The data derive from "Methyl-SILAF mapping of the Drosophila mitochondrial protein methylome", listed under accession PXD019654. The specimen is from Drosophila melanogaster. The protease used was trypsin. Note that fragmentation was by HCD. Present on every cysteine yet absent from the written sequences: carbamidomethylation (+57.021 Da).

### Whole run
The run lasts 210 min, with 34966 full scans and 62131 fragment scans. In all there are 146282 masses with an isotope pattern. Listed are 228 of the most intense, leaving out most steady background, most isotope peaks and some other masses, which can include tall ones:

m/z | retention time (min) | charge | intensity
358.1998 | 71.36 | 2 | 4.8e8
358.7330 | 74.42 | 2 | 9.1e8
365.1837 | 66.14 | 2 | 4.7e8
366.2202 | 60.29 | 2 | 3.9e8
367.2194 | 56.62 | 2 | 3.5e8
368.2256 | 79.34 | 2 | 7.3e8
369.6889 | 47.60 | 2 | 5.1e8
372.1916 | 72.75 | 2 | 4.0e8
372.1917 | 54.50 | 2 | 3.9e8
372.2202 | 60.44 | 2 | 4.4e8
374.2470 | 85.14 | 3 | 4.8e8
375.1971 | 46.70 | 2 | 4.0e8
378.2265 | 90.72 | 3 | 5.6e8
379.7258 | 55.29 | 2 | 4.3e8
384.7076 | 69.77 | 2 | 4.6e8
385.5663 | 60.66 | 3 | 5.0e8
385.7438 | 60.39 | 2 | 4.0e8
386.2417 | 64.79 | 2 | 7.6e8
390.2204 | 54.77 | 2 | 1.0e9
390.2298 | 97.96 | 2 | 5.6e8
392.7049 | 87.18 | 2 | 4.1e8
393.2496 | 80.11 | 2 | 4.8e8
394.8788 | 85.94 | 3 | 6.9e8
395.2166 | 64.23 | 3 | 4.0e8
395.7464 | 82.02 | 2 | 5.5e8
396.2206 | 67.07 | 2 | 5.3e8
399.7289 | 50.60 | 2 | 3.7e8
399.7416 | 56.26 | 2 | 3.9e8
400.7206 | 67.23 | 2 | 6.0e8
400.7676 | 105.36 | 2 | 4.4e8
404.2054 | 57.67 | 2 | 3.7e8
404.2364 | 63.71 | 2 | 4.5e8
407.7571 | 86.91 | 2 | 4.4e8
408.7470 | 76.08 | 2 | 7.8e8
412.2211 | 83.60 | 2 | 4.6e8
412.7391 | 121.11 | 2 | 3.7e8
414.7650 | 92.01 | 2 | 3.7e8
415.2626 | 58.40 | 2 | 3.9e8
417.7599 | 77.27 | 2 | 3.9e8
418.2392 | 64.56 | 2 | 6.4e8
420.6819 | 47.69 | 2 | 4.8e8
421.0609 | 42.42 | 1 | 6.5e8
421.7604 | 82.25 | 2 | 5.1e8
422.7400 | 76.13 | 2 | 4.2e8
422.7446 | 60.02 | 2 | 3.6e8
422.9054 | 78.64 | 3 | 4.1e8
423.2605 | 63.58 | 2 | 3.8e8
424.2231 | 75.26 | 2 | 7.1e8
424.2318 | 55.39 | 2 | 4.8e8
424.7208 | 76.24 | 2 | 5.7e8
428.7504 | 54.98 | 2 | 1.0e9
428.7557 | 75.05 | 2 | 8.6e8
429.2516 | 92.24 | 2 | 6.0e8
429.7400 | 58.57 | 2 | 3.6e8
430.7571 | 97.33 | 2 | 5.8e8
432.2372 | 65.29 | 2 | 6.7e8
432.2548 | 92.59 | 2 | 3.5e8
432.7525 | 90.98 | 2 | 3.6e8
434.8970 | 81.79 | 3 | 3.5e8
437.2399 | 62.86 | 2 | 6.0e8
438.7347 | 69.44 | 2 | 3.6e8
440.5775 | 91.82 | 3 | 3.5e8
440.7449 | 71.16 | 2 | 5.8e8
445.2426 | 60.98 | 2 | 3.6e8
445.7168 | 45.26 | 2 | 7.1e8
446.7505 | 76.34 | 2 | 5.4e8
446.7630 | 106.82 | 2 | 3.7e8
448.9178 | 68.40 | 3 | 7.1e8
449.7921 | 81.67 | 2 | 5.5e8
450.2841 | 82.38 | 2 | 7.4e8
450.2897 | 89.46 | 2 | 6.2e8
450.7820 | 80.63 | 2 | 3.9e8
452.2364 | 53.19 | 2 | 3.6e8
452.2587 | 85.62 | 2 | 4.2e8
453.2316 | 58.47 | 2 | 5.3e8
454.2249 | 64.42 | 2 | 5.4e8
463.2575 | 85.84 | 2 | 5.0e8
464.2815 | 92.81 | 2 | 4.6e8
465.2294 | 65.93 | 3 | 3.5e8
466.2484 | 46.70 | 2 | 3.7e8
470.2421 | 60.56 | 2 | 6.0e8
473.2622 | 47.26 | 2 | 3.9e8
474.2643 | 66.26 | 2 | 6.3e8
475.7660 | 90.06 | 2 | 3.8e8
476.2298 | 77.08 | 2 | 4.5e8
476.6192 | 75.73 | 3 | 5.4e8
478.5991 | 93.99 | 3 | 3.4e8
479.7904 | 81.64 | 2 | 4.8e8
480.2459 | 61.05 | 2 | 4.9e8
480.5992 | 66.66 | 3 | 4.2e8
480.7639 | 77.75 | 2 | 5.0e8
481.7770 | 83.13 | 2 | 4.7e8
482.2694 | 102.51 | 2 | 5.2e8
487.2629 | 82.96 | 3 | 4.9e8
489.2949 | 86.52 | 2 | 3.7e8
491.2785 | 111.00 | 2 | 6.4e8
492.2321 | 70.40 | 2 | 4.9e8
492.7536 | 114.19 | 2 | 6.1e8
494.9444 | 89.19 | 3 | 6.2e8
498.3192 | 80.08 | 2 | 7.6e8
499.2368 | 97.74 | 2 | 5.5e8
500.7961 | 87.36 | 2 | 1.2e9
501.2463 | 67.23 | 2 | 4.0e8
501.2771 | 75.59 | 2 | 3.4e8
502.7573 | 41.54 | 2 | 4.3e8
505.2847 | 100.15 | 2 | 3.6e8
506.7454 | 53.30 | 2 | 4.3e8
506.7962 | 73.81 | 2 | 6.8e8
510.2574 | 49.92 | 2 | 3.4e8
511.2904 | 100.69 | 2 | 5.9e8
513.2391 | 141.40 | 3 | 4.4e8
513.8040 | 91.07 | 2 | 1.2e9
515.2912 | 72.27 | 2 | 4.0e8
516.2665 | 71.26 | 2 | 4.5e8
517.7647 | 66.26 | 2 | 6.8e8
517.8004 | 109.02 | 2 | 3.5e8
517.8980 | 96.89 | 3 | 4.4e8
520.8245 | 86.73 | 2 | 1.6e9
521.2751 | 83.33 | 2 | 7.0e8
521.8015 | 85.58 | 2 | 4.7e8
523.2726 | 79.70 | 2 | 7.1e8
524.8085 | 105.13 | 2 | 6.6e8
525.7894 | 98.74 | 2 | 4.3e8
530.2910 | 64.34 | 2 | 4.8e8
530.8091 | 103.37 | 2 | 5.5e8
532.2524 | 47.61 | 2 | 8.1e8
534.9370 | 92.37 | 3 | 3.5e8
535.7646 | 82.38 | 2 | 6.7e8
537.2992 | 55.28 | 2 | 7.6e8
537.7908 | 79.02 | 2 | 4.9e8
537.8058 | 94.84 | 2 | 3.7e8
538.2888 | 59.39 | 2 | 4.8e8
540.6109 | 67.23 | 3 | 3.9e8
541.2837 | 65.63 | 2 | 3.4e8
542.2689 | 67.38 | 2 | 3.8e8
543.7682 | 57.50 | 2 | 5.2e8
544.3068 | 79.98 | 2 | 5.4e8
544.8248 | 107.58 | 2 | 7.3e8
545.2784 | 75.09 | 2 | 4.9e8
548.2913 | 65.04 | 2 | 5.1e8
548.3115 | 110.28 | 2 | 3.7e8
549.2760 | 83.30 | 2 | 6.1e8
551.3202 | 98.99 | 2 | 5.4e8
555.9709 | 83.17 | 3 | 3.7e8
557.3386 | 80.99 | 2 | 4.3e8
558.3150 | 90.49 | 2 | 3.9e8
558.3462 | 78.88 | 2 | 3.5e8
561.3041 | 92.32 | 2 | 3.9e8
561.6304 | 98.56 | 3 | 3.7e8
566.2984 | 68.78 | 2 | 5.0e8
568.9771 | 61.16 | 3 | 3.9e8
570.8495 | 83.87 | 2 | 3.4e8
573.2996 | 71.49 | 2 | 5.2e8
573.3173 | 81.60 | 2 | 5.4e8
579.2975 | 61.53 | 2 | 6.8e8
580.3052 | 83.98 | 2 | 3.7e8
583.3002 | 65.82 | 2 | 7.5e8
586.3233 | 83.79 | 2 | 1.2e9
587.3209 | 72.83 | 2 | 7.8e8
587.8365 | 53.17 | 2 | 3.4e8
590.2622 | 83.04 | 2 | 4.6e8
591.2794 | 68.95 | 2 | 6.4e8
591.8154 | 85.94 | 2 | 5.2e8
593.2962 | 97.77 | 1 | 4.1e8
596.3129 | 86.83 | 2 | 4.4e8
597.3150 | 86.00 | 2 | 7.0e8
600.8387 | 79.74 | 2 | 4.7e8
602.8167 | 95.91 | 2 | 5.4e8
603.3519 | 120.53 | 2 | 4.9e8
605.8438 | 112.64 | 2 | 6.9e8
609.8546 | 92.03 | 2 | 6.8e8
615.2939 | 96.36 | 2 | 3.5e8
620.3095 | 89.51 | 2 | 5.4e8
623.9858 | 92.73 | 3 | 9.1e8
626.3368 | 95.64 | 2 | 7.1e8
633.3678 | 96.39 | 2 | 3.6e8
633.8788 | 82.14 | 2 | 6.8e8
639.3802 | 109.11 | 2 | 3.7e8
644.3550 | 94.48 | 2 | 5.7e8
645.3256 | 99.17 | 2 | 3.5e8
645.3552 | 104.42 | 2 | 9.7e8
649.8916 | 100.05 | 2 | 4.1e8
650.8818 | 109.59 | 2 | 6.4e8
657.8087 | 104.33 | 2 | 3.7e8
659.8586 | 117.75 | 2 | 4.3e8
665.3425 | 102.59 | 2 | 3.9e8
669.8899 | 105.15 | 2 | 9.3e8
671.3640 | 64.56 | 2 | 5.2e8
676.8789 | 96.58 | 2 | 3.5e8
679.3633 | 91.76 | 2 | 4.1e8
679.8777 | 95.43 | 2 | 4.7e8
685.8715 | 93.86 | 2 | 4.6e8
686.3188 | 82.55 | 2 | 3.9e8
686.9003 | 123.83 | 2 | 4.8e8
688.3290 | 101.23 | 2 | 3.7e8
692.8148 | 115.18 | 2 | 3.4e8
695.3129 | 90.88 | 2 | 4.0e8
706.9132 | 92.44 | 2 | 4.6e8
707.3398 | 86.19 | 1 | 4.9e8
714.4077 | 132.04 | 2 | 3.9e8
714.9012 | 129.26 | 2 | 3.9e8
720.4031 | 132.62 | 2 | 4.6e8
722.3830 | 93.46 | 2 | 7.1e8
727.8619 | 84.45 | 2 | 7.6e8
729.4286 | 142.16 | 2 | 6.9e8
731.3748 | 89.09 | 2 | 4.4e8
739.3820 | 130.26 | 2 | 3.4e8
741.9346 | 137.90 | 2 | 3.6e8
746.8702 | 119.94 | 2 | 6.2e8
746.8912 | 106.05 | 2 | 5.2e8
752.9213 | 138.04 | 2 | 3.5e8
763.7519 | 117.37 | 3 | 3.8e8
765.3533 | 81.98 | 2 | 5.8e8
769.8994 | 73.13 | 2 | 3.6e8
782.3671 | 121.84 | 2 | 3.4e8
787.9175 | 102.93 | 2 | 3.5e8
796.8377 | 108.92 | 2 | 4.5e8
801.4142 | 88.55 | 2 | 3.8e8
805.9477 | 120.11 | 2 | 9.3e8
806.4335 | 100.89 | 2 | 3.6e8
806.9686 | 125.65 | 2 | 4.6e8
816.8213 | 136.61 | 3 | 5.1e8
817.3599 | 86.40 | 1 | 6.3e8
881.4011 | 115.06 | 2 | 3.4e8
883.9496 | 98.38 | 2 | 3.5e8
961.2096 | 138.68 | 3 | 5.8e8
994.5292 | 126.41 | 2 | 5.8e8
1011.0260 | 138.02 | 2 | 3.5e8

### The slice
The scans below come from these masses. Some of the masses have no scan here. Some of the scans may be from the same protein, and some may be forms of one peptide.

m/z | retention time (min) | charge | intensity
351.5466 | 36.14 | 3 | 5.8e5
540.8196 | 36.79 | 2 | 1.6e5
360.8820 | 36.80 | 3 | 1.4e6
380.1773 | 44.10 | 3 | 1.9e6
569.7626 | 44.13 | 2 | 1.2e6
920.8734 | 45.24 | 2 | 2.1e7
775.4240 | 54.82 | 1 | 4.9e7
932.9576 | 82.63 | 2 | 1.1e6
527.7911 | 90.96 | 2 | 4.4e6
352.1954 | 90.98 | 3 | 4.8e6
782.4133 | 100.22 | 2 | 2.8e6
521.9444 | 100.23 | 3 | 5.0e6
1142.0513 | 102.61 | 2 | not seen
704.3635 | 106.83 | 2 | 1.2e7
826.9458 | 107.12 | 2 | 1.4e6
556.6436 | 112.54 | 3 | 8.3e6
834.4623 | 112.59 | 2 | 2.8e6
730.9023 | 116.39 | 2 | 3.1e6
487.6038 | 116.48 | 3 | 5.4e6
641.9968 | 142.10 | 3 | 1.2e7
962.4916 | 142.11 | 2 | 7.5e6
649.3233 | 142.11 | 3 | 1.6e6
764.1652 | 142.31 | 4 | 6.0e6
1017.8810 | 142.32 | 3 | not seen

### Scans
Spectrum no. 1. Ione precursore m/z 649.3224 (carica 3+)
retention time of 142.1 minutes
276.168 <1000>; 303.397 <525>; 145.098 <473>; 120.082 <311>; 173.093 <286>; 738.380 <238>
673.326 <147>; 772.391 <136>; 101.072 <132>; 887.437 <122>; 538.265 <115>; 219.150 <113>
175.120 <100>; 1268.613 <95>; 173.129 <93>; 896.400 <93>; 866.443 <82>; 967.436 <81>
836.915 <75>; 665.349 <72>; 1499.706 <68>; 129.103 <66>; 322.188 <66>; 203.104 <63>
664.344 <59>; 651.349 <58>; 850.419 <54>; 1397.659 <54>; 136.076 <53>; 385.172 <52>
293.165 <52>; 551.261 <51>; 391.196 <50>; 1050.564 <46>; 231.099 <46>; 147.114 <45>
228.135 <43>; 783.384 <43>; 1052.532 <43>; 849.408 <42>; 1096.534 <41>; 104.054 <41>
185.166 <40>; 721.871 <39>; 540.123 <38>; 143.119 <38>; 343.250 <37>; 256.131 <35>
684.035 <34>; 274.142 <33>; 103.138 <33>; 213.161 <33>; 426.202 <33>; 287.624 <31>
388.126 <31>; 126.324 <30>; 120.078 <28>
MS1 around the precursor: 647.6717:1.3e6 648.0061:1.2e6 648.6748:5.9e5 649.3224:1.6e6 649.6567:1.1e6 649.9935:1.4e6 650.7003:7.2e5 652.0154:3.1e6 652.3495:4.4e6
Best hit: TATETAALDALQSIFDTR plus a sodium ion in place of a proton (+21.982 Da), site not determined [0.90]
Source protein: Large ribosomal subunit protein mL44 (mRpL44, Q7K141)
Assigned peaks: 175.120 is y1 +R, 276.168 is y2 +T, 391.196 is y3 +D, 538.265 is y4 +F, 651.349 is y5 +I, 738.380 is y6 +S, 866.443 is y7 +Q, 1050.564 is y9 +AL, 721.871 is y13++, 772.391 is y14++ +T, 836.915 is y15++ +E, 887.437 is y16++ +T, 173.093 is b2 +TA, 274.142 is b3 +T, 896.400 is b9, 967.436 is b10 +A, 849.408 is y7-NH3, 256.131 is b3-H2O, 385.172 is b4-H2O, 145.098 is a2, 203.104 is internal TE-CO, 231.099 is internal TE, 101.072 is Imm-Q, 120.082 is Imm-F

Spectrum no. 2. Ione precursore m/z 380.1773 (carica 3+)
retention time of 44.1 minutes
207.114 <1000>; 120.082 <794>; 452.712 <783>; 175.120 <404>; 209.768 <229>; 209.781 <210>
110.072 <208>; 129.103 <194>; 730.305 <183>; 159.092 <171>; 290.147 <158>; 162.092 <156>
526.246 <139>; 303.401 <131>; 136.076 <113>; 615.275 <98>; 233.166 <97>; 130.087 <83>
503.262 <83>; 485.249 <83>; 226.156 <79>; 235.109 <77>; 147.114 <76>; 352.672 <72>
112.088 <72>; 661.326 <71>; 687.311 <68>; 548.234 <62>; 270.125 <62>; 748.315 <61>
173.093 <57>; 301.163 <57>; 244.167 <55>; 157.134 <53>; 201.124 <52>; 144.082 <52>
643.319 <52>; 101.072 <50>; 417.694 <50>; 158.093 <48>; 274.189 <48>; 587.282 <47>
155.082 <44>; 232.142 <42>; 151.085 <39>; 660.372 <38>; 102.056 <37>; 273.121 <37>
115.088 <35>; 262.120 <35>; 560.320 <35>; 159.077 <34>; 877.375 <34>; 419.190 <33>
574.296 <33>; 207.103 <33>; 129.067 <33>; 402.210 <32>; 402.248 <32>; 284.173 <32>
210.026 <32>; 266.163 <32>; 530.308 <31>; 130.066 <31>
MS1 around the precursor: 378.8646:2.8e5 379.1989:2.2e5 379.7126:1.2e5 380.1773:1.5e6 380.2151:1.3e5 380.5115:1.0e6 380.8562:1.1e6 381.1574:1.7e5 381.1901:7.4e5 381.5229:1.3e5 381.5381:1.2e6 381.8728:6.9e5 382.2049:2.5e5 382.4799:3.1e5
Best hit: SFAEREEDR [0.99]
Source protein: Large ribosomal subunit protein mL44 (mRpL44, Q7K141)
Assigned peaks: 175.120 is y1 +R, 290.147 is y2 +D, 419.190 is y3 +E, 548.234 is y4 +E, 352.672 is y5++ +R, 452.712 is y7++ +AE, 526.246 is y8++ +F, 235.109 is b2 +SF, 158.093 is y1-NH3, 273.121 is y2-NH3, 687.311 is y5-NH3, 207.114 is a2, 102.056 is Imm-E, 112.088 is Imm-R-NH3, 120.082 is Imm-F

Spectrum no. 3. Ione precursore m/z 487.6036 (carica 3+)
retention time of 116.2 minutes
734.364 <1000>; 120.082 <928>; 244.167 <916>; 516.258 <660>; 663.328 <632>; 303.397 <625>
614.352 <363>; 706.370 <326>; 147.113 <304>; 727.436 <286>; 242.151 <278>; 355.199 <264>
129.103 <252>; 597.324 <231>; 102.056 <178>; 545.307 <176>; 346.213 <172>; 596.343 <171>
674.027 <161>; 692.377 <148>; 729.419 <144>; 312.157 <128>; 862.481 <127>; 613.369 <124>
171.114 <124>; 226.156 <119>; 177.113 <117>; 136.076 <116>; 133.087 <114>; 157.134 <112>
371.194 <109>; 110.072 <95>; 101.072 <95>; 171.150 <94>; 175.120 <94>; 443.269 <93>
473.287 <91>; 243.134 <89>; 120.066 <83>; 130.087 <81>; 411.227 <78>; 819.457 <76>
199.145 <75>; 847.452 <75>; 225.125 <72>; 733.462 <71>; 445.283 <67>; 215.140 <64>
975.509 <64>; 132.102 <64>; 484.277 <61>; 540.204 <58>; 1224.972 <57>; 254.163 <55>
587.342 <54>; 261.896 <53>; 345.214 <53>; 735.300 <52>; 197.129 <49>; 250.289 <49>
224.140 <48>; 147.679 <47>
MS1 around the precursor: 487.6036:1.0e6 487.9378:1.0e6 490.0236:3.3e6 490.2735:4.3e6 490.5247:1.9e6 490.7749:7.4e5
Best hit: RPFDFAIQLEPK [0.99]
Source protein: Large ribosomal subunit protein mL44 (mRpL44, Q7K141)
Assigned peaks: 147.113 is y1 +K, 244.167 is y2 +P, 614.352 is y5 +QLE, 727.436 is y6 +I, 254.163 is b2 +RP, 516.258 is b4 +FD, 663.328 is b5 +F, 734.364 is b6 +A, 847.452 is b7 +I, 975.509 is b8 +Q, 129.103 is y1-H2O, 130.087 is y1-NH3, 226.156 is y2-H2O, 355.199 is y3-H2O, 596.343 is y5-H2O, 597.324 is y5-NH3, 706.370 is a6, 819.457 is a7, 215.140 is internal LE-CO, 225.125 is internal LE-H2O, 242.151 is internal IQ, 243.134 is internal LE, 371.194 is internal QLE, 484.277 is internal IQLE, 101.072 is Imm-Q, 102.056 is Imm-E, 120.082 is Imm-F

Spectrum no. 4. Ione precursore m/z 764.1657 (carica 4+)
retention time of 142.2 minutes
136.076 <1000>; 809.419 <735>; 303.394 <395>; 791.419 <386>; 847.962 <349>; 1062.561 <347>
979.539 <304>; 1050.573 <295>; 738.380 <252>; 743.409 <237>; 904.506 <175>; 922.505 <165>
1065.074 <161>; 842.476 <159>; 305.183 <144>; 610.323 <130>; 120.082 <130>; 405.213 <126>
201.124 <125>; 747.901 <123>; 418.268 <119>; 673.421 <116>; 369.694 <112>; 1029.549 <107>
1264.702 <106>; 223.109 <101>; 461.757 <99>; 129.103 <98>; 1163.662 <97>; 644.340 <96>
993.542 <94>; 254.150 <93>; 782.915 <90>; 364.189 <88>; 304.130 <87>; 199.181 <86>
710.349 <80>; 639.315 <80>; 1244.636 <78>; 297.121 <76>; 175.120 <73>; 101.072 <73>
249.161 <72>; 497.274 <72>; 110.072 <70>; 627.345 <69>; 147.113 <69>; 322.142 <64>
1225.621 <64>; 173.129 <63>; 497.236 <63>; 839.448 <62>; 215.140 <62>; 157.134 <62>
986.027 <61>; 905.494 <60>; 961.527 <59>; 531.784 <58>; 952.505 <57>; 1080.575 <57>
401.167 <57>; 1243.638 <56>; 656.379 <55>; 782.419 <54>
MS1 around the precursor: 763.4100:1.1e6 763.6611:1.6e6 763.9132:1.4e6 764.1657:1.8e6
Best hit: VPNEGLQAIASYLLSTETLAHVSTHLGTK as its M+3 isotope [0.85]; or PVNEGLQAIASYLLSTETLAHVSTHLGTK as its M+3 isotope [0.10]
Source protein: Large ribosomal subunit protein mL44 (mRpL44, Q7K141)
Assigned peaks (first sequence): 147.113 is y1 +K, 305.183 is y3 +GT, 418.268 is y4 +L, 656.379 is y6 +TH, 743.409 is y7 +S, 842.476 is y8 +V, 979.539 is y9 +H, 1050.573 is y10 +A, 1163.662 is y11 +L, 1264.702 is y12 +T, 747.901 is y14++ +TE, 791.419 is y15++ +S, 847.962 is y16++ +L, 904.506 is y17++ +L, 986.027 is y18++ +Y, 1029.549 is y19++ +S, 1065.074 is y20++ +A, 497.236 is b5, 610.323 is b6 +L, 738.380 is b7 +Q, 809.419 is b8 +A, 922.505 is b9 +I, 993.542 is b10 +A, 1080.575 is b11 +S, 1243.638 is b12 +Y, 129.103 is y1-H2O, 201.124 is y4-NH3++, 961.527 is y9-H2O, 782.419 is y15-H2O++, 839.448 is y16-NH3++, 1062.561 is b11-H2O, 1225.621 is b12-H2O, 215.140 is internal TL, 304.130 is internal ASY-H2O, 322.142 is internal ASY, 364.189 is internal SYL, 639.315 is internal PNEGLQ, 101.072 is Imm-Q, 110.072 is Imm-H, 136.076 is Imm-Y, 782.915 is y15-H2O++ isotope, 1244.636 is b12 isotope

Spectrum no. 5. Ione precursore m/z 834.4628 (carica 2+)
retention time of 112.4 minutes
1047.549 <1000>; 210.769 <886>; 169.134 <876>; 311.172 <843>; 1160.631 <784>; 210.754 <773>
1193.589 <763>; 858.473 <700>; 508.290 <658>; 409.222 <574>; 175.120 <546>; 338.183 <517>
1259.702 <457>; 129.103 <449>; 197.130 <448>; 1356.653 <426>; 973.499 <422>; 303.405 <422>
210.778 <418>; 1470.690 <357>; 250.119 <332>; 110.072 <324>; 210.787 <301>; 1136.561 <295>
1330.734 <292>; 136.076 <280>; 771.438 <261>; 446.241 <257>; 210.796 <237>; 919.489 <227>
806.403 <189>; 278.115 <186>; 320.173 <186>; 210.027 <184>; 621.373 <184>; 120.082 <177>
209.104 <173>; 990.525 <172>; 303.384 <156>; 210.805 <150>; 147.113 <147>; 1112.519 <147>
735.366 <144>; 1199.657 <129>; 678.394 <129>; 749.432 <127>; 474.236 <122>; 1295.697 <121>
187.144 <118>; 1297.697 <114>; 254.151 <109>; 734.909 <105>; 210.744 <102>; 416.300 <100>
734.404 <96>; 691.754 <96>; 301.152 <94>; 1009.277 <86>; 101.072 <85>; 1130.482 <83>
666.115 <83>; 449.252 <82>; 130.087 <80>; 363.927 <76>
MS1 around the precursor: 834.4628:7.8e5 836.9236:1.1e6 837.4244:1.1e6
Best hit: SLHAVIGALASSSGIER [0.99]
Source protein: Large ribosomal subunit protein mL44 (mRpL44, Q7K141)
Assigned peaks: 175.120 is y1 +R, 735.366 is y7, 806.403 is y8 +A, 919.489 is y9 +L, 990.525 is y10 +A, 1047.549 is y11 +G, 1160.631 is y12 +I, 1259.702 is y13 +V, 1330.734 is y14 +A, 734.404 is y15++ +H, 338.183 is b3 +SLH, 409.222 is b4 +A, 508.290 is b5 +V, 621.373 is b6 +I, 678.394 is b7 +G, 749.432 is b8 +A, 973.499 is y10-NH3, 320.173 is b3-H2O, 110.072 is Imm-H, 734.909 is y15++ isotope

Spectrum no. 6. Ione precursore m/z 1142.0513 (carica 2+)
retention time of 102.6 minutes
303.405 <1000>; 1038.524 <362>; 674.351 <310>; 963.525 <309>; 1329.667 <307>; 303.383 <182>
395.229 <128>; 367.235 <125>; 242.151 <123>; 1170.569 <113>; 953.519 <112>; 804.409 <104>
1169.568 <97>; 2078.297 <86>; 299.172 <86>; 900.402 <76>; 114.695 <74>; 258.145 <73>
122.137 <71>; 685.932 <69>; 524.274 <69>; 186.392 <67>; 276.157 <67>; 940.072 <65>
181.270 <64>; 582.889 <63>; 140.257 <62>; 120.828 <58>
Best hit: QLGIEESDLQ(deam)MPHNSDLVEK [0.65]; or QLGIEESDLQMPHNSDLVEK as its M+1 isotope [0.20]
Source protein: Large ribosomal subunit protein mL44 (mRpL44, Q7K141)
Assigned peaks (first sequence): 276.157 is y2 +EK, 804.409 is y7, 1038.524 is y9 +PH, 1169.568 is y10 +M, 242.151 is b2 +QL, 299.172 is b3 +G, 258.145 is y2-H2O, 395.229 is b4-NH3, 524.274 is b5-NH3, 1170.569 is y10 isotope

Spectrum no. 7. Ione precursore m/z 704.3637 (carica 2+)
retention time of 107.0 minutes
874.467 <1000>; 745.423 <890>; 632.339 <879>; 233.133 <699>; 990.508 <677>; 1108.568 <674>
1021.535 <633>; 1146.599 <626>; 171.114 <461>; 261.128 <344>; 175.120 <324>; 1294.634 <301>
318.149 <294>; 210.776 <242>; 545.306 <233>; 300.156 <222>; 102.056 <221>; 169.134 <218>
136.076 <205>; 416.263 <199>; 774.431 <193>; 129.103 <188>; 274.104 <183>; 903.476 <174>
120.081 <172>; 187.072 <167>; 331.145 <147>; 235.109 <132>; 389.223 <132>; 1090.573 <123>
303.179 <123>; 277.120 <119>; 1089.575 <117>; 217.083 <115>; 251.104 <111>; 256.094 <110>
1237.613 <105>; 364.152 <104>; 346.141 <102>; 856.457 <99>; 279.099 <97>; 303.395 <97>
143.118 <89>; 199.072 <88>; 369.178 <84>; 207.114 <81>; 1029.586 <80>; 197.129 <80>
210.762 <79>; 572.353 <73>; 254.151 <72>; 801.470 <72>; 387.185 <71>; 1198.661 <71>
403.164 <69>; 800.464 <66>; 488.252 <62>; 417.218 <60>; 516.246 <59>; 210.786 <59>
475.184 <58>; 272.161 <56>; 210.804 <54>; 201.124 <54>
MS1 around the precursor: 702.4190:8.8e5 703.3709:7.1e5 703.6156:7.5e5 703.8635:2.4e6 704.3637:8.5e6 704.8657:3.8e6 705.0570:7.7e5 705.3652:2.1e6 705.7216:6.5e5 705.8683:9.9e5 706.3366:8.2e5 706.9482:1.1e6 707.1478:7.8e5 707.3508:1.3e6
Best hit: LGESFELSELQR [0.99]
Source protein: Large ribosomal subunit protein mL44 (mRpL44, Q7K141)
Assigned peaks: 175.120 is y1 +R, 303.179 is y2 +Q, 416.263 is y3 +L, 545.306 is y4 +E, 632.339 is y5 +S, 745.423 is y6 +L, 874.467 is y7 +E, 1021.535 is y8 +F, 1108.568 is y9 +S, 1237.613 is y10 +E, 1294.634 is y11 +G, 171.114 is b2 +LG, 300.156 is b3 +E, 387.185 is b4 +S, 856.457 is y7-H2O, 369.178 is b4-H2O, 516.246 is b5-H2O, 143.118 is a2, 272.161 is a3, 187.072 is internal GE, 199.072 is internal ES-H2O, 201.124 is internal LS, 207.114 is internal SF-CO, 217.083 is internal ES, 235.109 is internal SF, 256.094 is internal GES-H2O, 274.104 is internal GES, 277.120 is internal FE, 346.141 is internal ESF-H2O, 364.152 is internal ESF, 102.056 is Imm-E, 120.081 is Imm-F

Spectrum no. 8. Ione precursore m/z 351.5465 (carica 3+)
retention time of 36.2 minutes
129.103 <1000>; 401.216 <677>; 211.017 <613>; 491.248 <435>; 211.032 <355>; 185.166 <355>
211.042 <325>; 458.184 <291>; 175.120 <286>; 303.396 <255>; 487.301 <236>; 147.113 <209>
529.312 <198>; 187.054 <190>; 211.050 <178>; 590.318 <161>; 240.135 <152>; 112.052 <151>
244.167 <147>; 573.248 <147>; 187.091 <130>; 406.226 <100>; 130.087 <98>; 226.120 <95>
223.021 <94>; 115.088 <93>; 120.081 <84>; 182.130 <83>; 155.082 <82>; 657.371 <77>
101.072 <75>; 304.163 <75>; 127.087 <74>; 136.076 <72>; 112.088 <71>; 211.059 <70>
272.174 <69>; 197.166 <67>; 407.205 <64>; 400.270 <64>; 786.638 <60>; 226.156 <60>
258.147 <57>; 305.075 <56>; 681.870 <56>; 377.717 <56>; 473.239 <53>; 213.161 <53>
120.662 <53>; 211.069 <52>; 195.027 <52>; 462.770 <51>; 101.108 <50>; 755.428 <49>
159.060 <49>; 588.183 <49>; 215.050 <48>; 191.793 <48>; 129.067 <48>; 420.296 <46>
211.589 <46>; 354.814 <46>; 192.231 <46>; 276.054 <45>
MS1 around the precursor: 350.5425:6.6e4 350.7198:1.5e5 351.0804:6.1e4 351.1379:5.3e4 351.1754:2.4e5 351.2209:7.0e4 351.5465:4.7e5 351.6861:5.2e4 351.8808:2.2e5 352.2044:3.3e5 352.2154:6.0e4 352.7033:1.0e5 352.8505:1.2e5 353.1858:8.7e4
Best hit: KLGPQKPER [0.99]
Source protein: Large ribosomal subunit protein mL44 (mRpL44, Q7K141)
Assigned peaks: 175.120 is y1 +R, 304.163 is y2 +E, 401.216 is y3 +P, 529.312 is y4 +K, 657.371 is y5 +Q, 377.717 is y6++ +P, 406.226 is y7++ +G, 462.770 is y8++ +L, 101.108 is a1, 101.072 is Imm-Q, 112.088 is Imm-R-NH3

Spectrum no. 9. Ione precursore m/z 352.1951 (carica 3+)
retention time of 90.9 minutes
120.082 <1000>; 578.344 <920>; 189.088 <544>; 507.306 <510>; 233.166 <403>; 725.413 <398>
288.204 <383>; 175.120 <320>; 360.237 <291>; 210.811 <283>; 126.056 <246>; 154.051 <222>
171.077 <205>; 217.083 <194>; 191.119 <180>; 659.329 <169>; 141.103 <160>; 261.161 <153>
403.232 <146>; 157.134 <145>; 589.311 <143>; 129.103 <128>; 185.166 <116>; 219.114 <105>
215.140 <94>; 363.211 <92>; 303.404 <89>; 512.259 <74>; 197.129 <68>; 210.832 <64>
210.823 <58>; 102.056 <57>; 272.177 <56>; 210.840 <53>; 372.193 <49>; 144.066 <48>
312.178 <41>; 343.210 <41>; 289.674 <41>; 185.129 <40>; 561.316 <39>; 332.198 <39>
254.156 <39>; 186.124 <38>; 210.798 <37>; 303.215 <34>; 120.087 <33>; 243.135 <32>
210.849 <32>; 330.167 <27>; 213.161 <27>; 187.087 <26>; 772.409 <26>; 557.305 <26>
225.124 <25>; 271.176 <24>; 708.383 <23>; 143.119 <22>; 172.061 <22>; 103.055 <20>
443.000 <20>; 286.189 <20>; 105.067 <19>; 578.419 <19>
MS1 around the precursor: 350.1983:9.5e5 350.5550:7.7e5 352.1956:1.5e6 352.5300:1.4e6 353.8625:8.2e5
Best hit: SELFAFGKR [0.99]
Source protein: Large ribosomal subunit protein mL44 (mRpL44, Q7K141)
Assigned peaks: 175.120 is y1 +R, 303.215 is y2 +K, 360.237 is y3 +G, 507.306 is y4 +F, 254.156 is y4++, 578.344 is y5 +A, 289.674 is y5++, 725.413 is y6 +F, 363.211 is y6++, 217.083 is b2 +SE, 330.167 is b3 +L, 286.189 is y2-NH3, 343.210 is y3-NH3, 561.316 is y5-NH3, 708.383 is y6-NH3, 189.088 is a2, 186.124 is internal GK, 191.119 is internal FA-CO, 215.140 is internal EL-CO, 219.114 is internal FA, 225.124 is internal EL-H2O, 233.166 is internal LF-CO, 243.135 is internal EL, 261.161 is internal LF, 332.198 is internal LFA, 102.056 is Imm-E, 120.082 is Imm-F

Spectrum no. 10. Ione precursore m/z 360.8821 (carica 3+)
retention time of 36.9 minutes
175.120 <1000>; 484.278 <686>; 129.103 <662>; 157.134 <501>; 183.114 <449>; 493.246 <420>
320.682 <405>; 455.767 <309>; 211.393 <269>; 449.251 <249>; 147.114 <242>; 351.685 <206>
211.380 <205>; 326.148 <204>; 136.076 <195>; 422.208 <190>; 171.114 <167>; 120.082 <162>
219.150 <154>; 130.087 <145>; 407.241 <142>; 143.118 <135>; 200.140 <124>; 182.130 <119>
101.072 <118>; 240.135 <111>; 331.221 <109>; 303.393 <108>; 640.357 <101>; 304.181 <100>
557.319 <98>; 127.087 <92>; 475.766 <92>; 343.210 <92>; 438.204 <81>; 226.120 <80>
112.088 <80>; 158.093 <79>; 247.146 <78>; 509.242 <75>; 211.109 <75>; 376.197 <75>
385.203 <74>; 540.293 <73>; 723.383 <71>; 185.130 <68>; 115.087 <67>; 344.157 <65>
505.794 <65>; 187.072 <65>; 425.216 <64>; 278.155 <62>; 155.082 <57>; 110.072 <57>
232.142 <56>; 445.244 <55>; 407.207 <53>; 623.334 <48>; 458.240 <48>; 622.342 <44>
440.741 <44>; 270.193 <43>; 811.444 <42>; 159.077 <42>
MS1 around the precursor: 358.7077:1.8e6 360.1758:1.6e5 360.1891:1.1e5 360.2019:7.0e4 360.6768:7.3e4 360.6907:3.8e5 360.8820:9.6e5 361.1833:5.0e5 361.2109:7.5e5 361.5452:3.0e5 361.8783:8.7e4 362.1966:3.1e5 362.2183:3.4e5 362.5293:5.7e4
Best hit: LGPQKPERR [0.99]
Source protein: Large ribosomal subunit protein mL44 (mRpL44, Q7K141)
Assigned peaks: 175.120 is y1 +R, 331.221 is y2 +R, 557.319 is y4 +PE, 343.210 is y5++ +K, 407.241 is y6++ +Q, 455.767 is y7++ +P, 304.181 is y7+++, 484.278 is y8++ +G, 171.114 is b2 +LG, 158.093 is y1-NH3, 540.293 is y4-NH3, 475.766 is y8-NH3++, 143.118 is a2, 101.072 is Imm-Q, 112.088 is Imm-R-NH3

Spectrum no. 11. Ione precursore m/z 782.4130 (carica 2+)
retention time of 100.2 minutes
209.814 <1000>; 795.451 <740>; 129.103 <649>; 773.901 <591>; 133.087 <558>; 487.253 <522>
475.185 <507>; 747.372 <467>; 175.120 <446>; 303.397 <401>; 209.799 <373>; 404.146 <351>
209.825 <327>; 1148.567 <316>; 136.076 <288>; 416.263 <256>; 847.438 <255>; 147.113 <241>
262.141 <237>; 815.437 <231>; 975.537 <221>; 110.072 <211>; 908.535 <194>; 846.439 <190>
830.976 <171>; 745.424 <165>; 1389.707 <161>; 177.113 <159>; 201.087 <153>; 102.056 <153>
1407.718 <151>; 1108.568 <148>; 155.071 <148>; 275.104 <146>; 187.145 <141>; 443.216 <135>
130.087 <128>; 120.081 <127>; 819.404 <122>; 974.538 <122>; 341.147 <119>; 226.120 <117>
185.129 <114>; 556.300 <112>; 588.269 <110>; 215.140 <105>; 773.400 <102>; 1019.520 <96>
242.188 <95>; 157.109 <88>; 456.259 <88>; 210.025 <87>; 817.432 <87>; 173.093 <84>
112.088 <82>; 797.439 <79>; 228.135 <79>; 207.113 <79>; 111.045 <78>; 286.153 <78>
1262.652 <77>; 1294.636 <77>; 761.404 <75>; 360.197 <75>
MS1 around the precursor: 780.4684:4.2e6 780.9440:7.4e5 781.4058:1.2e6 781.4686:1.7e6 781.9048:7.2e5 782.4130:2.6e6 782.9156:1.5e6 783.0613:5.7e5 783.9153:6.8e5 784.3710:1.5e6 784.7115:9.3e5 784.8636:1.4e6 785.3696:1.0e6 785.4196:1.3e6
Relative to scan 7, this peptide measures about 156.10 Da heavier. Recurring here: that scan's y1, y3, y6, y9 and y11. Moved by the same mass: scan 7's b3 to 456.259 (b4 here).
Best hit: RLGESFELSELQR [0.99]
Source protein: Large ribosomal subunit protein mL44 (mRpL44, Q7K141)
Assigned peaks: 175.120 is y1 +R, 416.263 is y3 +LQ, 745.424 is y6 +LSE, 1108.568 is y9 +SFE, 1294.636 is y11 +GE, 1407.718 is y12 +L, 456.259 is b4, 819.404 is b7 +SFE, 1019.520 is b9 +LS, 1148.567 is b10 +E, 1389.707 is b12 +LQ, 157.109 is y1-H2O, 286.153 is y2-NH3, 773.901 is precursor-NH3++, 102.056 is Imm-E, 112.088 is Imm-R-NH3, 120.081 is Imm-F

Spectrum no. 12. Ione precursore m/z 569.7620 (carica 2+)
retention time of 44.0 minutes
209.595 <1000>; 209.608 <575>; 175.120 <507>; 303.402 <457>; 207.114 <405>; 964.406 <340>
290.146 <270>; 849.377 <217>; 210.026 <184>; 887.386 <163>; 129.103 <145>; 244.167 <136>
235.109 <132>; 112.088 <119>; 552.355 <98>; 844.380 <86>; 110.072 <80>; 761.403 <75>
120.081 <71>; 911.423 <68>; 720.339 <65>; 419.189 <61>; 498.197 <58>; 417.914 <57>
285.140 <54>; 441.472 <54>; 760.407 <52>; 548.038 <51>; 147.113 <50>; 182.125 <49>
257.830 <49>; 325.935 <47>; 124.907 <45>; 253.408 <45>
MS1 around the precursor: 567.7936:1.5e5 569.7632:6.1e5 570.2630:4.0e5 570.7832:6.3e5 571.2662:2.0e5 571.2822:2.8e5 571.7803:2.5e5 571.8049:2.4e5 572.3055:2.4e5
The same neutral mass as scan 2, in a different charge state and at about the same time. The peaks in common include that scan's b2, y1, y2 and y3.
Best hit: SFAEREEDR [0.95]
Source protein: Large ribosomal subunit protein mL44 (mRpL44, Q7K141)
Assigned peaks: 175.120 is y1 +R, 290.146 is y2 +D, 419.189 is y3 +E, 235.109 is b2 +SF, 720.339 is b6, 849.377 is b7 +E, 964.406 is b8 +D, 887.386 is y7-NH3, 207.114 is a2, 112.088 is Imm-R-NH3, 120.081 is Imm-F

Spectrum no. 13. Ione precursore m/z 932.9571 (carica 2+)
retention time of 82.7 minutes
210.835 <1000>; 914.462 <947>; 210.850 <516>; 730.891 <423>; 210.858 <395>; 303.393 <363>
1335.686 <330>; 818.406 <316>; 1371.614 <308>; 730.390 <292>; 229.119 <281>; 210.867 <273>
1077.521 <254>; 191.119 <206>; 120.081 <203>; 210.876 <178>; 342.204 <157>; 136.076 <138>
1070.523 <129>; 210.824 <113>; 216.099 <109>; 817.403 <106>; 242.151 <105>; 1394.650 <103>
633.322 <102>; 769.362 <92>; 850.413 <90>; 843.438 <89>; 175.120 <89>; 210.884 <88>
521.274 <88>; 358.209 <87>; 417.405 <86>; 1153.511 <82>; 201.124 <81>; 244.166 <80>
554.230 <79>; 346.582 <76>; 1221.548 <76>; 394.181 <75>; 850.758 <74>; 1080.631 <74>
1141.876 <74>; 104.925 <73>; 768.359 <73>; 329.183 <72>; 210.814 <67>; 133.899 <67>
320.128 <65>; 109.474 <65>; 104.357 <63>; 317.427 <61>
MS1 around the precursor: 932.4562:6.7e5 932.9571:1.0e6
Best hit: DLIQSTEYPPSAESQAK as its M+1 isotope [0.90]
Source protein: Large ribosomal subunit protein mL44 (mRpL44, Q7K141)
Assigned peaks: 633.322 is y6, 817.403 is y8 +PS, 914.462 is y9 +P, 1077.521 is y10 +Y, 1394.650 is y13 +STE, 818.406 is y15++ +IQ, 229.119 is b2 +DL, 342.204 is b3 +I, 329.183 is y3-NH3, 201.124 is a2, 136.076 is Imm-Y

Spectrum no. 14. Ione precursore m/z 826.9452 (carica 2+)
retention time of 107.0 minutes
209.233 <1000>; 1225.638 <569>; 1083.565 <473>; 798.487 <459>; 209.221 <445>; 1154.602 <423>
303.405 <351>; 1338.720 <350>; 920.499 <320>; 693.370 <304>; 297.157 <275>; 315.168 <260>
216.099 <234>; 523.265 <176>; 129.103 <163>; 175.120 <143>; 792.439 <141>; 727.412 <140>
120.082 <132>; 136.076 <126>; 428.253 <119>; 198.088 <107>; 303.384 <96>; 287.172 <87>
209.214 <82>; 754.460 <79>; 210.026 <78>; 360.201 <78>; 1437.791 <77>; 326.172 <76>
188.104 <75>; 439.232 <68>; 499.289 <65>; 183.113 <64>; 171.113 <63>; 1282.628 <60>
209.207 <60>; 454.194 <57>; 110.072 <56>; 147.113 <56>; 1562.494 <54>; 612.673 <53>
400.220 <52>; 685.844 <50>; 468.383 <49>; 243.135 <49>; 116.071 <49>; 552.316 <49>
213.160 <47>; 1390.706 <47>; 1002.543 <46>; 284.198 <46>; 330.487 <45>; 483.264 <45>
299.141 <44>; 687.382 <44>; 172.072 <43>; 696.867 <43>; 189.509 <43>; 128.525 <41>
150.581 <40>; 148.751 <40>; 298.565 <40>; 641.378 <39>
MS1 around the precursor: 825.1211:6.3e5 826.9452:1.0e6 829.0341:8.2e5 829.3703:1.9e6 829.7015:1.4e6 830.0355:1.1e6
Best hit: NTVLAAYQVGIYANR [0.99]
Source protein: Large ribosomal subunit protein mL44 (mRpL44, Q7K141)
Assigned peaks: 175.120 is y1 +R, 360.201 is y3 +AN, 523.265 is y4 +Y, 693.370 is y6 +GI, 792.439 is y7 +V, 920.499 is y8 +Q, 1083.565 is y9 +Y, 1154.602 is y10 +A, 1225.638 is y11 +A, 1338.720 is y12 +L, 1437.791 is y13 +V, 216.099 is b2 +NT, 315.168 is b3 +V, 428.253 is b4 +L, 499.289 is b5 +A, 198.088 is b2-H2O, 297.157 is b3-H2O, 552.316 is b6-H2O, 188.104 is a2, 287.172 is a3, 171.113 is internal GI, 213.160 is internal VL, 284.198 is internal VLA, 136.076 is Imm-Y

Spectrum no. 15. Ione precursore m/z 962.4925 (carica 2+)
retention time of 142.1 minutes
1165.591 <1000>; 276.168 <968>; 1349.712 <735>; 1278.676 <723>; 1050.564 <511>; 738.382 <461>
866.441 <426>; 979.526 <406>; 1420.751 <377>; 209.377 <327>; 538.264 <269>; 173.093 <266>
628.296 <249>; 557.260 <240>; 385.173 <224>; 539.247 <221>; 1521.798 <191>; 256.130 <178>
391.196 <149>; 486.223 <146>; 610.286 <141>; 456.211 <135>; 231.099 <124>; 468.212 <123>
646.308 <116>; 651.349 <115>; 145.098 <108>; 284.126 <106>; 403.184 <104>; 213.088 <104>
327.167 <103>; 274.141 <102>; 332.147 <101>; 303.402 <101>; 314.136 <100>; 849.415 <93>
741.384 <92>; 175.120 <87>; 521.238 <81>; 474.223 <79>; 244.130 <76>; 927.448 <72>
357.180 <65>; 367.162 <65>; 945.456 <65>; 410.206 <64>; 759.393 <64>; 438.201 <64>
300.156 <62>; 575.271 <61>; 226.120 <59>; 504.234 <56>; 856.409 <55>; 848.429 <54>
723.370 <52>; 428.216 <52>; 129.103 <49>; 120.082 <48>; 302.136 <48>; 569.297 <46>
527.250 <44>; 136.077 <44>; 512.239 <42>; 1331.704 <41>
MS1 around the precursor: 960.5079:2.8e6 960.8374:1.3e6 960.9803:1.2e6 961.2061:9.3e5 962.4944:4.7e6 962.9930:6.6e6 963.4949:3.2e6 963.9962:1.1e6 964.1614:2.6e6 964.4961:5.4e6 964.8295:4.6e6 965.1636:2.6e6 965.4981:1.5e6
Relative to scan 1, this peptide measures about 21.97 Da lighter. The peaks in common include scan 1's y1, y2, y3, y4, y5, y6, y7 and y9. Moved by the same mass: that scan's b10 to 945.456.
Best hit: TATETAALDALQSIFDTR [0.99]
Source protein: Large ribosomal subunit protein mL44 (mRpL44, Q7K141)
Assigned peaks: 175.120 is y1 +R, 276.168 is y2 +T, 391.196 is y3 +D, 538.264 is y4 +F, 651.349 is y5 +I, 738.382 is y6 +S, 866.441 is y7 +Q, 979.526 is y8 +L, 1050.564 is y9 +A, 1165.591 is y10 +D, 1278.676 is y11 +L, 1349.712 is y12 +A, 1420.751 is y13 +A, 1521.798 is y14 +T, 173.093 is b2 +TA, 274.141 is b3 +T, 403.184 is b4 +E, 504.234 is b5 +T, 575.271 is b6 +A, 646.308 is b7 +A, 759.393 is b8 +L, 945.456 is b10 +DA, 521.238 is y4-NH3, 848.429 is y7-H2O, 849.415 is y7-NH3, 1331.704 is y12-H2O, 256.130 is b3-H2O, 385.173 is b4-H2O, 486.223 is b5-H2O, 557.260 is b6-H2O, 628.296 is b7-H2O, 741.384 is b8-H2O, 856.409 is b9-H2O, 927.448 is b10-H2O, 145.098 is a2, 213.088 is internal TE-H2O, 226.120 is internal TAA-H2O, 231.099 is internal TE, 244.130 is internal TAA, 284.126 is internal ATE-H2O, 300.156 is internal ALD, 302.136 is internal ATE, 314.136 is internal TET-H2O, 332.147 is internal TET, 428.216 is internal DALQ, 120.082 is Imm-F

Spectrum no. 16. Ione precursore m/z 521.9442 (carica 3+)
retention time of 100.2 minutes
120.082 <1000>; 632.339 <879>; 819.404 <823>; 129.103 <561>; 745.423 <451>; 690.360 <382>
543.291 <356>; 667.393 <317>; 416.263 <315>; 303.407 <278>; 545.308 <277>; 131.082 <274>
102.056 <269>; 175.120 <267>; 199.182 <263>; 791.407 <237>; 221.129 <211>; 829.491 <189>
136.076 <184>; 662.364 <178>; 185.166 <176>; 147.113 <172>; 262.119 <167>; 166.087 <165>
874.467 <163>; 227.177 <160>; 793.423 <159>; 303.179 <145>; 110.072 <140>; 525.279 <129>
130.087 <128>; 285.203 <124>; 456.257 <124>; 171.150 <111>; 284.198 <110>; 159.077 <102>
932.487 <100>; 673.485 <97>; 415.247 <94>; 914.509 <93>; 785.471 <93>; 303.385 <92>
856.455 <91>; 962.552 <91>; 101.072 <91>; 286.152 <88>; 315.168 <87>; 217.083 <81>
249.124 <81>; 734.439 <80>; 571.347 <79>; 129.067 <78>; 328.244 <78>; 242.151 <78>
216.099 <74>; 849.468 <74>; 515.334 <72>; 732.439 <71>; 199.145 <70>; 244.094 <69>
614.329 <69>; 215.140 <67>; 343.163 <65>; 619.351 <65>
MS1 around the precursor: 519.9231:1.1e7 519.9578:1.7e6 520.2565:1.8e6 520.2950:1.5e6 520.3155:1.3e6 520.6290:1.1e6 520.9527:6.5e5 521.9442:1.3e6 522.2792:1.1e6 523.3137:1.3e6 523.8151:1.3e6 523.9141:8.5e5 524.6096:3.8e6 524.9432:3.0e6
The same neutral mass as scan 11, in a different charge state and at about the same time. Recurring here: scan 11's b4, b7, y1, y3 and y6.
Best hit: RLGESFELSELQR [0.99]
Source protein: Large ribosomal subunit protein mL44 (mRpL44, Q7K141)
Assigned peaks: 175.120 is y1 +R, 303.179 is y2 +Q, 416.263 is y3 +L, 545.308 is y4 +E, 632.339 is y5 +S, 745.423 is y6 +L, 874.467 is y7 +E, 456.257 is b4, 543.291 is b5 +S, 690.360 is b6 +F, 819.404 is b7 +E, 932.487 is b8 +L, 286.152 is y2-NH3, 614.329 is y5-H2O, 856.455 is y7-H2O, 525.279 is b5-H2O, 662.364 is a6, 791.407 is a7, 217.083 is internal ES, 242.151 is internal LQ, 101.072 is Imm-Q, 102.056 is Imm-E, 120.082 is Imm-F

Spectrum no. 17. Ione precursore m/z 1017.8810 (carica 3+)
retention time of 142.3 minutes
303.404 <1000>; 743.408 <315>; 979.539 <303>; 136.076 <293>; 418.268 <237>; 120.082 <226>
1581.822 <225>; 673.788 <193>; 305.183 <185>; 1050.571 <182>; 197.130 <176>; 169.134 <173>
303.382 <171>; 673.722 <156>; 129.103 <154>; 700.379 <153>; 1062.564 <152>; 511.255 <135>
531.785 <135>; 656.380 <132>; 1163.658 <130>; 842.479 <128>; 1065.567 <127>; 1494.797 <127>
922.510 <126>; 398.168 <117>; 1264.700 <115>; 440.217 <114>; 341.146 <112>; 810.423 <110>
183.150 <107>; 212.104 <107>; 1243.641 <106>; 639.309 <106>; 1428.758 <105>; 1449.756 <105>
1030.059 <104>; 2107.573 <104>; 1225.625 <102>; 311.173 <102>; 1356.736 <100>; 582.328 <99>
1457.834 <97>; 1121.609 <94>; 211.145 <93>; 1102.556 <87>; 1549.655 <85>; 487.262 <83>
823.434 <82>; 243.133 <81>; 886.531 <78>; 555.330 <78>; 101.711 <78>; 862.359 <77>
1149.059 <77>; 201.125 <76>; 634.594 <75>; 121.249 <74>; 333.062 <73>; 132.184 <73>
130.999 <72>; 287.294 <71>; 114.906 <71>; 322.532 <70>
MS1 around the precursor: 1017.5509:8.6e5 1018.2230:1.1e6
Best hit: VPNEGLQAIASYLLSTETLAHVSTHLGTK as its M+1 isotope [0.99]
Source protein: Large ribosomal subunit protein mL44 (mRpL44, Q7K141)
Assigned peaks: 305.183 is y3 +GTK, 418.268 is y4 +L, 555.330 is y5 +H, 656.380 is y6 +T, 743.408 is y7 +S, 842.479 is y8 +V, 979.539 is y9 +H, 1050.571 is y10 +A, 1163.658 is y11 +L, 582.328 is y11++, 1264.700 is y12 +T, 1494.797 is y14 +TE, 1581.822 is y15 +S, 1121.609 is y21++, 197.130 is b2 +VP, 311.173 is b3 +N, 440.217 is b4 +E, 922.510 is b9, 1243.641 is b12 +ASY, 1356.736 is b13 +L, 129.103 is y1-H2O, 201.125 is y4-NH3++, 1062.564 is b11-H2O, 1225.625 is b12-H2O, 169.134 is a2, 212.104 is internal PN, 341.146 is internal PNE, 398.168 is internal PNEG, 511.255 is internal PNEGL, 639.309 is internal PNEGLQ, 136.076 is Imm-Y

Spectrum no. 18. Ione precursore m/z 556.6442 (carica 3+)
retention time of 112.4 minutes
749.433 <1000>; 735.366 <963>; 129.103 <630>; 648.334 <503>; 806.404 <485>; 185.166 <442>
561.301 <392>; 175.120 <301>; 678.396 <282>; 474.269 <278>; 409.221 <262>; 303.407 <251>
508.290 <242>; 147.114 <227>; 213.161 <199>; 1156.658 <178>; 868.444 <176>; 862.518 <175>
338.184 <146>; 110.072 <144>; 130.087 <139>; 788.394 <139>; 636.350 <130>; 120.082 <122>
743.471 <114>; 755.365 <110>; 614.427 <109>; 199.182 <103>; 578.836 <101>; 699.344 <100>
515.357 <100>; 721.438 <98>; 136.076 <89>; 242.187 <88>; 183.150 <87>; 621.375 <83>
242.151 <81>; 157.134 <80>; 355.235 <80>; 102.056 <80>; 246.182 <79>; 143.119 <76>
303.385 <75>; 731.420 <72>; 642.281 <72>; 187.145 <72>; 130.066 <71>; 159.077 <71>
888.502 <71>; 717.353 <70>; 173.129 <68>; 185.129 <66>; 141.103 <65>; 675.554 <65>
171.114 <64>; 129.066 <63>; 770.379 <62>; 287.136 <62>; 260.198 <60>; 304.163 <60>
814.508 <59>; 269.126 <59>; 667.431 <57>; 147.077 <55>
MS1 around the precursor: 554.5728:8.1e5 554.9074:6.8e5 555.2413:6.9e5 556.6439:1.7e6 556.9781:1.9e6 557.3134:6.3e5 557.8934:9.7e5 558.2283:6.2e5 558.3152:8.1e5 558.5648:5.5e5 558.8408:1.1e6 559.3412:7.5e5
The same neutral mass as scan 5, in a different charge state and at about the same time. Shared peaks include scan 5's b4, b5, b6, b7, b8, y1, y7 and y8.
Best hit: SLHAVIGALASSSGIER [0.99]
Source protein: Large ribosomal subunit protein mL44 (mRpL44, Q7K141)
Assigned peaks: 175.120 is y1 +R, 304.163 is y2 +E, 474.269 is y4 +GI, 561.301 is y5 +S, 648.334 is y6 +S, 735.366 is y7 +S, 806.404 is y8 +A, 338.184 is b3 +SLH, 409.221 is b4 +A, 508.290 is b5 +V, 621.375 is b6 +I, 678.396 is b7 +G, 749.433 is b8 +A, 862.518 is b9 +L, 287.136 is y2-NH3, 717.353 is y7-H2O, 788.394 is y8-H2O, 731.420 is b8-H2O, 173.129 is a2, 721.438 is a8, 129.066 is internal GA, 143.119 is internal AV-CO, 157.134 is internal AL-CO, 159.077 is internal AS, 171.114 is internal AV, 185.129 is internal AL, 185.166 is internal VI-CO, 213.161 is internal VI, 242.151 is internal IGA, 355.235 is internal IGAL, 102.056 is Imm-E, 110.072 is Imm-H

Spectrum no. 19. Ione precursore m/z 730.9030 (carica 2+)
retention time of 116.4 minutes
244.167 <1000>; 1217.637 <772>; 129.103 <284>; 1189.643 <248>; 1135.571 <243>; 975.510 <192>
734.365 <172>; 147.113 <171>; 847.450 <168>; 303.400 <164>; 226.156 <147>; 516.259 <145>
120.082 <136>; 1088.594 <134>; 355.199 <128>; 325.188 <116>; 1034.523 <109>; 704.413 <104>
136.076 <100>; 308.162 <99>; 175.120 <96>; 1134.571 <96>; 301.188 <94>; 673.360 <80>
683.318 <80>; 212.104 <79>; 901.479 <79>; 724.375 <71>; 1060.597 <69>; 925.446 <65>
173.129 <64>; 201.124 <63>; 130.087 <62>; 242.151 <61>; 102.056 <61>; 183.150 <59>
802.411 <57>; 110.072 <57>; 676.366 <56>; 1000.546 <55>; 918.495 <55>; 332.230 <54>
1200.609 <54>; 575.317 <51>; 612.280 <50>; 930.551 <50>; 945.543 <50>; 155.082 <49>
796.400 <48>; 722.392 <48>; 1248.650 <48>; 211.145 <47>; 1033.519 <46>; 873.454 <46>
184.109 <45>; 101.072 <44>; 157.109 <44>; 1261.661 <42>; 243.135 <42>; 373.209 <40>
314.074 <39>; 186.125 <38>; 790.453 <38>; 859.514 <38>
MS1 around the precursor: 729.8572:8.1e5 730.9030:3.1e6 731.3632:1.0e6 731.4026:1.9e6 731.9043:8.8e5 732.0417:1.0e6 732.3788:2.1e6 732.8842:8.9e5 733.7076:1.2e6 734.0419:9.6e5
The same neutral mass as scan 3, in a different charge state and at about the same time. The peaks in common include that scan's b4, b6, b7, b8, y1 and y2.
Best hit: RPFDFAIQLEPK [0.99]
Source protein: Large ribosomal subunit protein mL44 (mRpL44, Q7K141)
Assigned peaks: 147.113 is y1 +K, 244.167 is y2 +P, 373.209 is y3 +E, 945.543 is y8, 516.259 is b4, 734.365 is b6 +FA, 847.450 is b7 +I, 975.510 is b8 +Q, 1088.594 is b9 +L, 1217.637 is b10 +E, 129.103 is y1-H2O, 130.087 is y1-NH3, 226.156 is y2-H2O, 355.199 is y3-H2O, 1200.609 is b10-NH3, 1060.597 is a9, 1189.643 is a10, 722.392 is precursor-NH3++, 242.151 is internal IQ, 243.135 is internal LE, 101.072 is Imm-Q, 102.056 is Imm-E, 120.082 is Imm-F

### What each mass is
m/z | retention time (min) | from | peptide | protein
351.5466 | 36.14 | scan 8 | KLGPQKPER | mRpL44
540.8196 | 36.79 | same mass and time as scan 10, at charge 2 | LGPQKPERR | mRpL44
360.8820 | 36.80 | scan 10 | LGPQKPERR | mRpL44
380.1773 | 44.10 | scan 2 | SFAEREEDR | mRpL44
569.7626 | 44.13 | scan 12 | SFAEREEDR | mRpL44
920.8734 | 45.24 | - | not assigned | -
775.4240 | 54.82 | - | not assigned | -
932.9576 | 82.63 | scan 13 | DLIQSTEYPPSAESQAK as its M+1 isotope | mRpL44
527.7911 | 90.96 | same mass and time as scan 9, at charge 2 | SELFAFGKR | mRpL44
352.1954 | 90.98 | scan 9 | SELFAFGKR | mRpL44
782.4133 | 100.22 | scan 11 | RLGESFELSELQR | mRpL44
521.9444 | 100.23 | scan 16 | RLGESFELSELQR | mRpL44
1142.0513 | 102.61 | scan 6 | QLGIEESDLQ(deam)MPHNSDLVEK (uncertain) | mRpL44
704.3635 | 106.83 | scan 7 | LGESFELSELQR | mRpL44
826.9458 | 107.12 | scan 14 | NTVLAAYQVGIYANR | mRpL44
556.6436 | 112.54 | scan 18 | SLHAVIGALASSSGIER | mRpL44
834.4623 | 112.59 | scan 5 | SLHAVIGALASSSGIER | mRpL44
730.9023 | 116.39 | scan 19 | RPFDFAIQLEPK | mRpL44
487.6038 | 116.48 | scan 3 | RPFDFAIQLEPK | mRpL44
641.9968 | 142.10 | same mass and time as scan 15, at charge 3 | TATETAALDALQSIFDTR | mRpL44
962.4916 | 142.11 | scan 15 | TATETAALDALQSIFDTR | mRpL44
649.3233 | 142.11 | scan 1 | TATETAALDALQSIFDTR with a sodium ion in place of a proton (+21.982 Da) (unlocalised) | mRpL44
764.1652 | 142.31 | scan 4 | VPNEGLQAIASYLLSTETLAHVSTHLGTK as its M+3 isotope | mRpL44
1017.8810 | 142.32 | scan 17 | VPNEGLQAIASYLLSTETLAHVSTHLGTK as its M+1 isotope | mRpL44

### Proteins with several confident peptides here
- Scans 1, 2, 3, 4, 5, 6, 7, 8, 9, 10, 11, 12, 13, 14, 15, 16, 17, 18 and 19: 13 peptides of Large ribosomal subunit protein mL44 (mRpL44, Q7K141). These scans cover residues 59-68, 78-98, 104-112, 115-134, 154-216, 270-284, 297-314 and 318-329 of its 334 residues.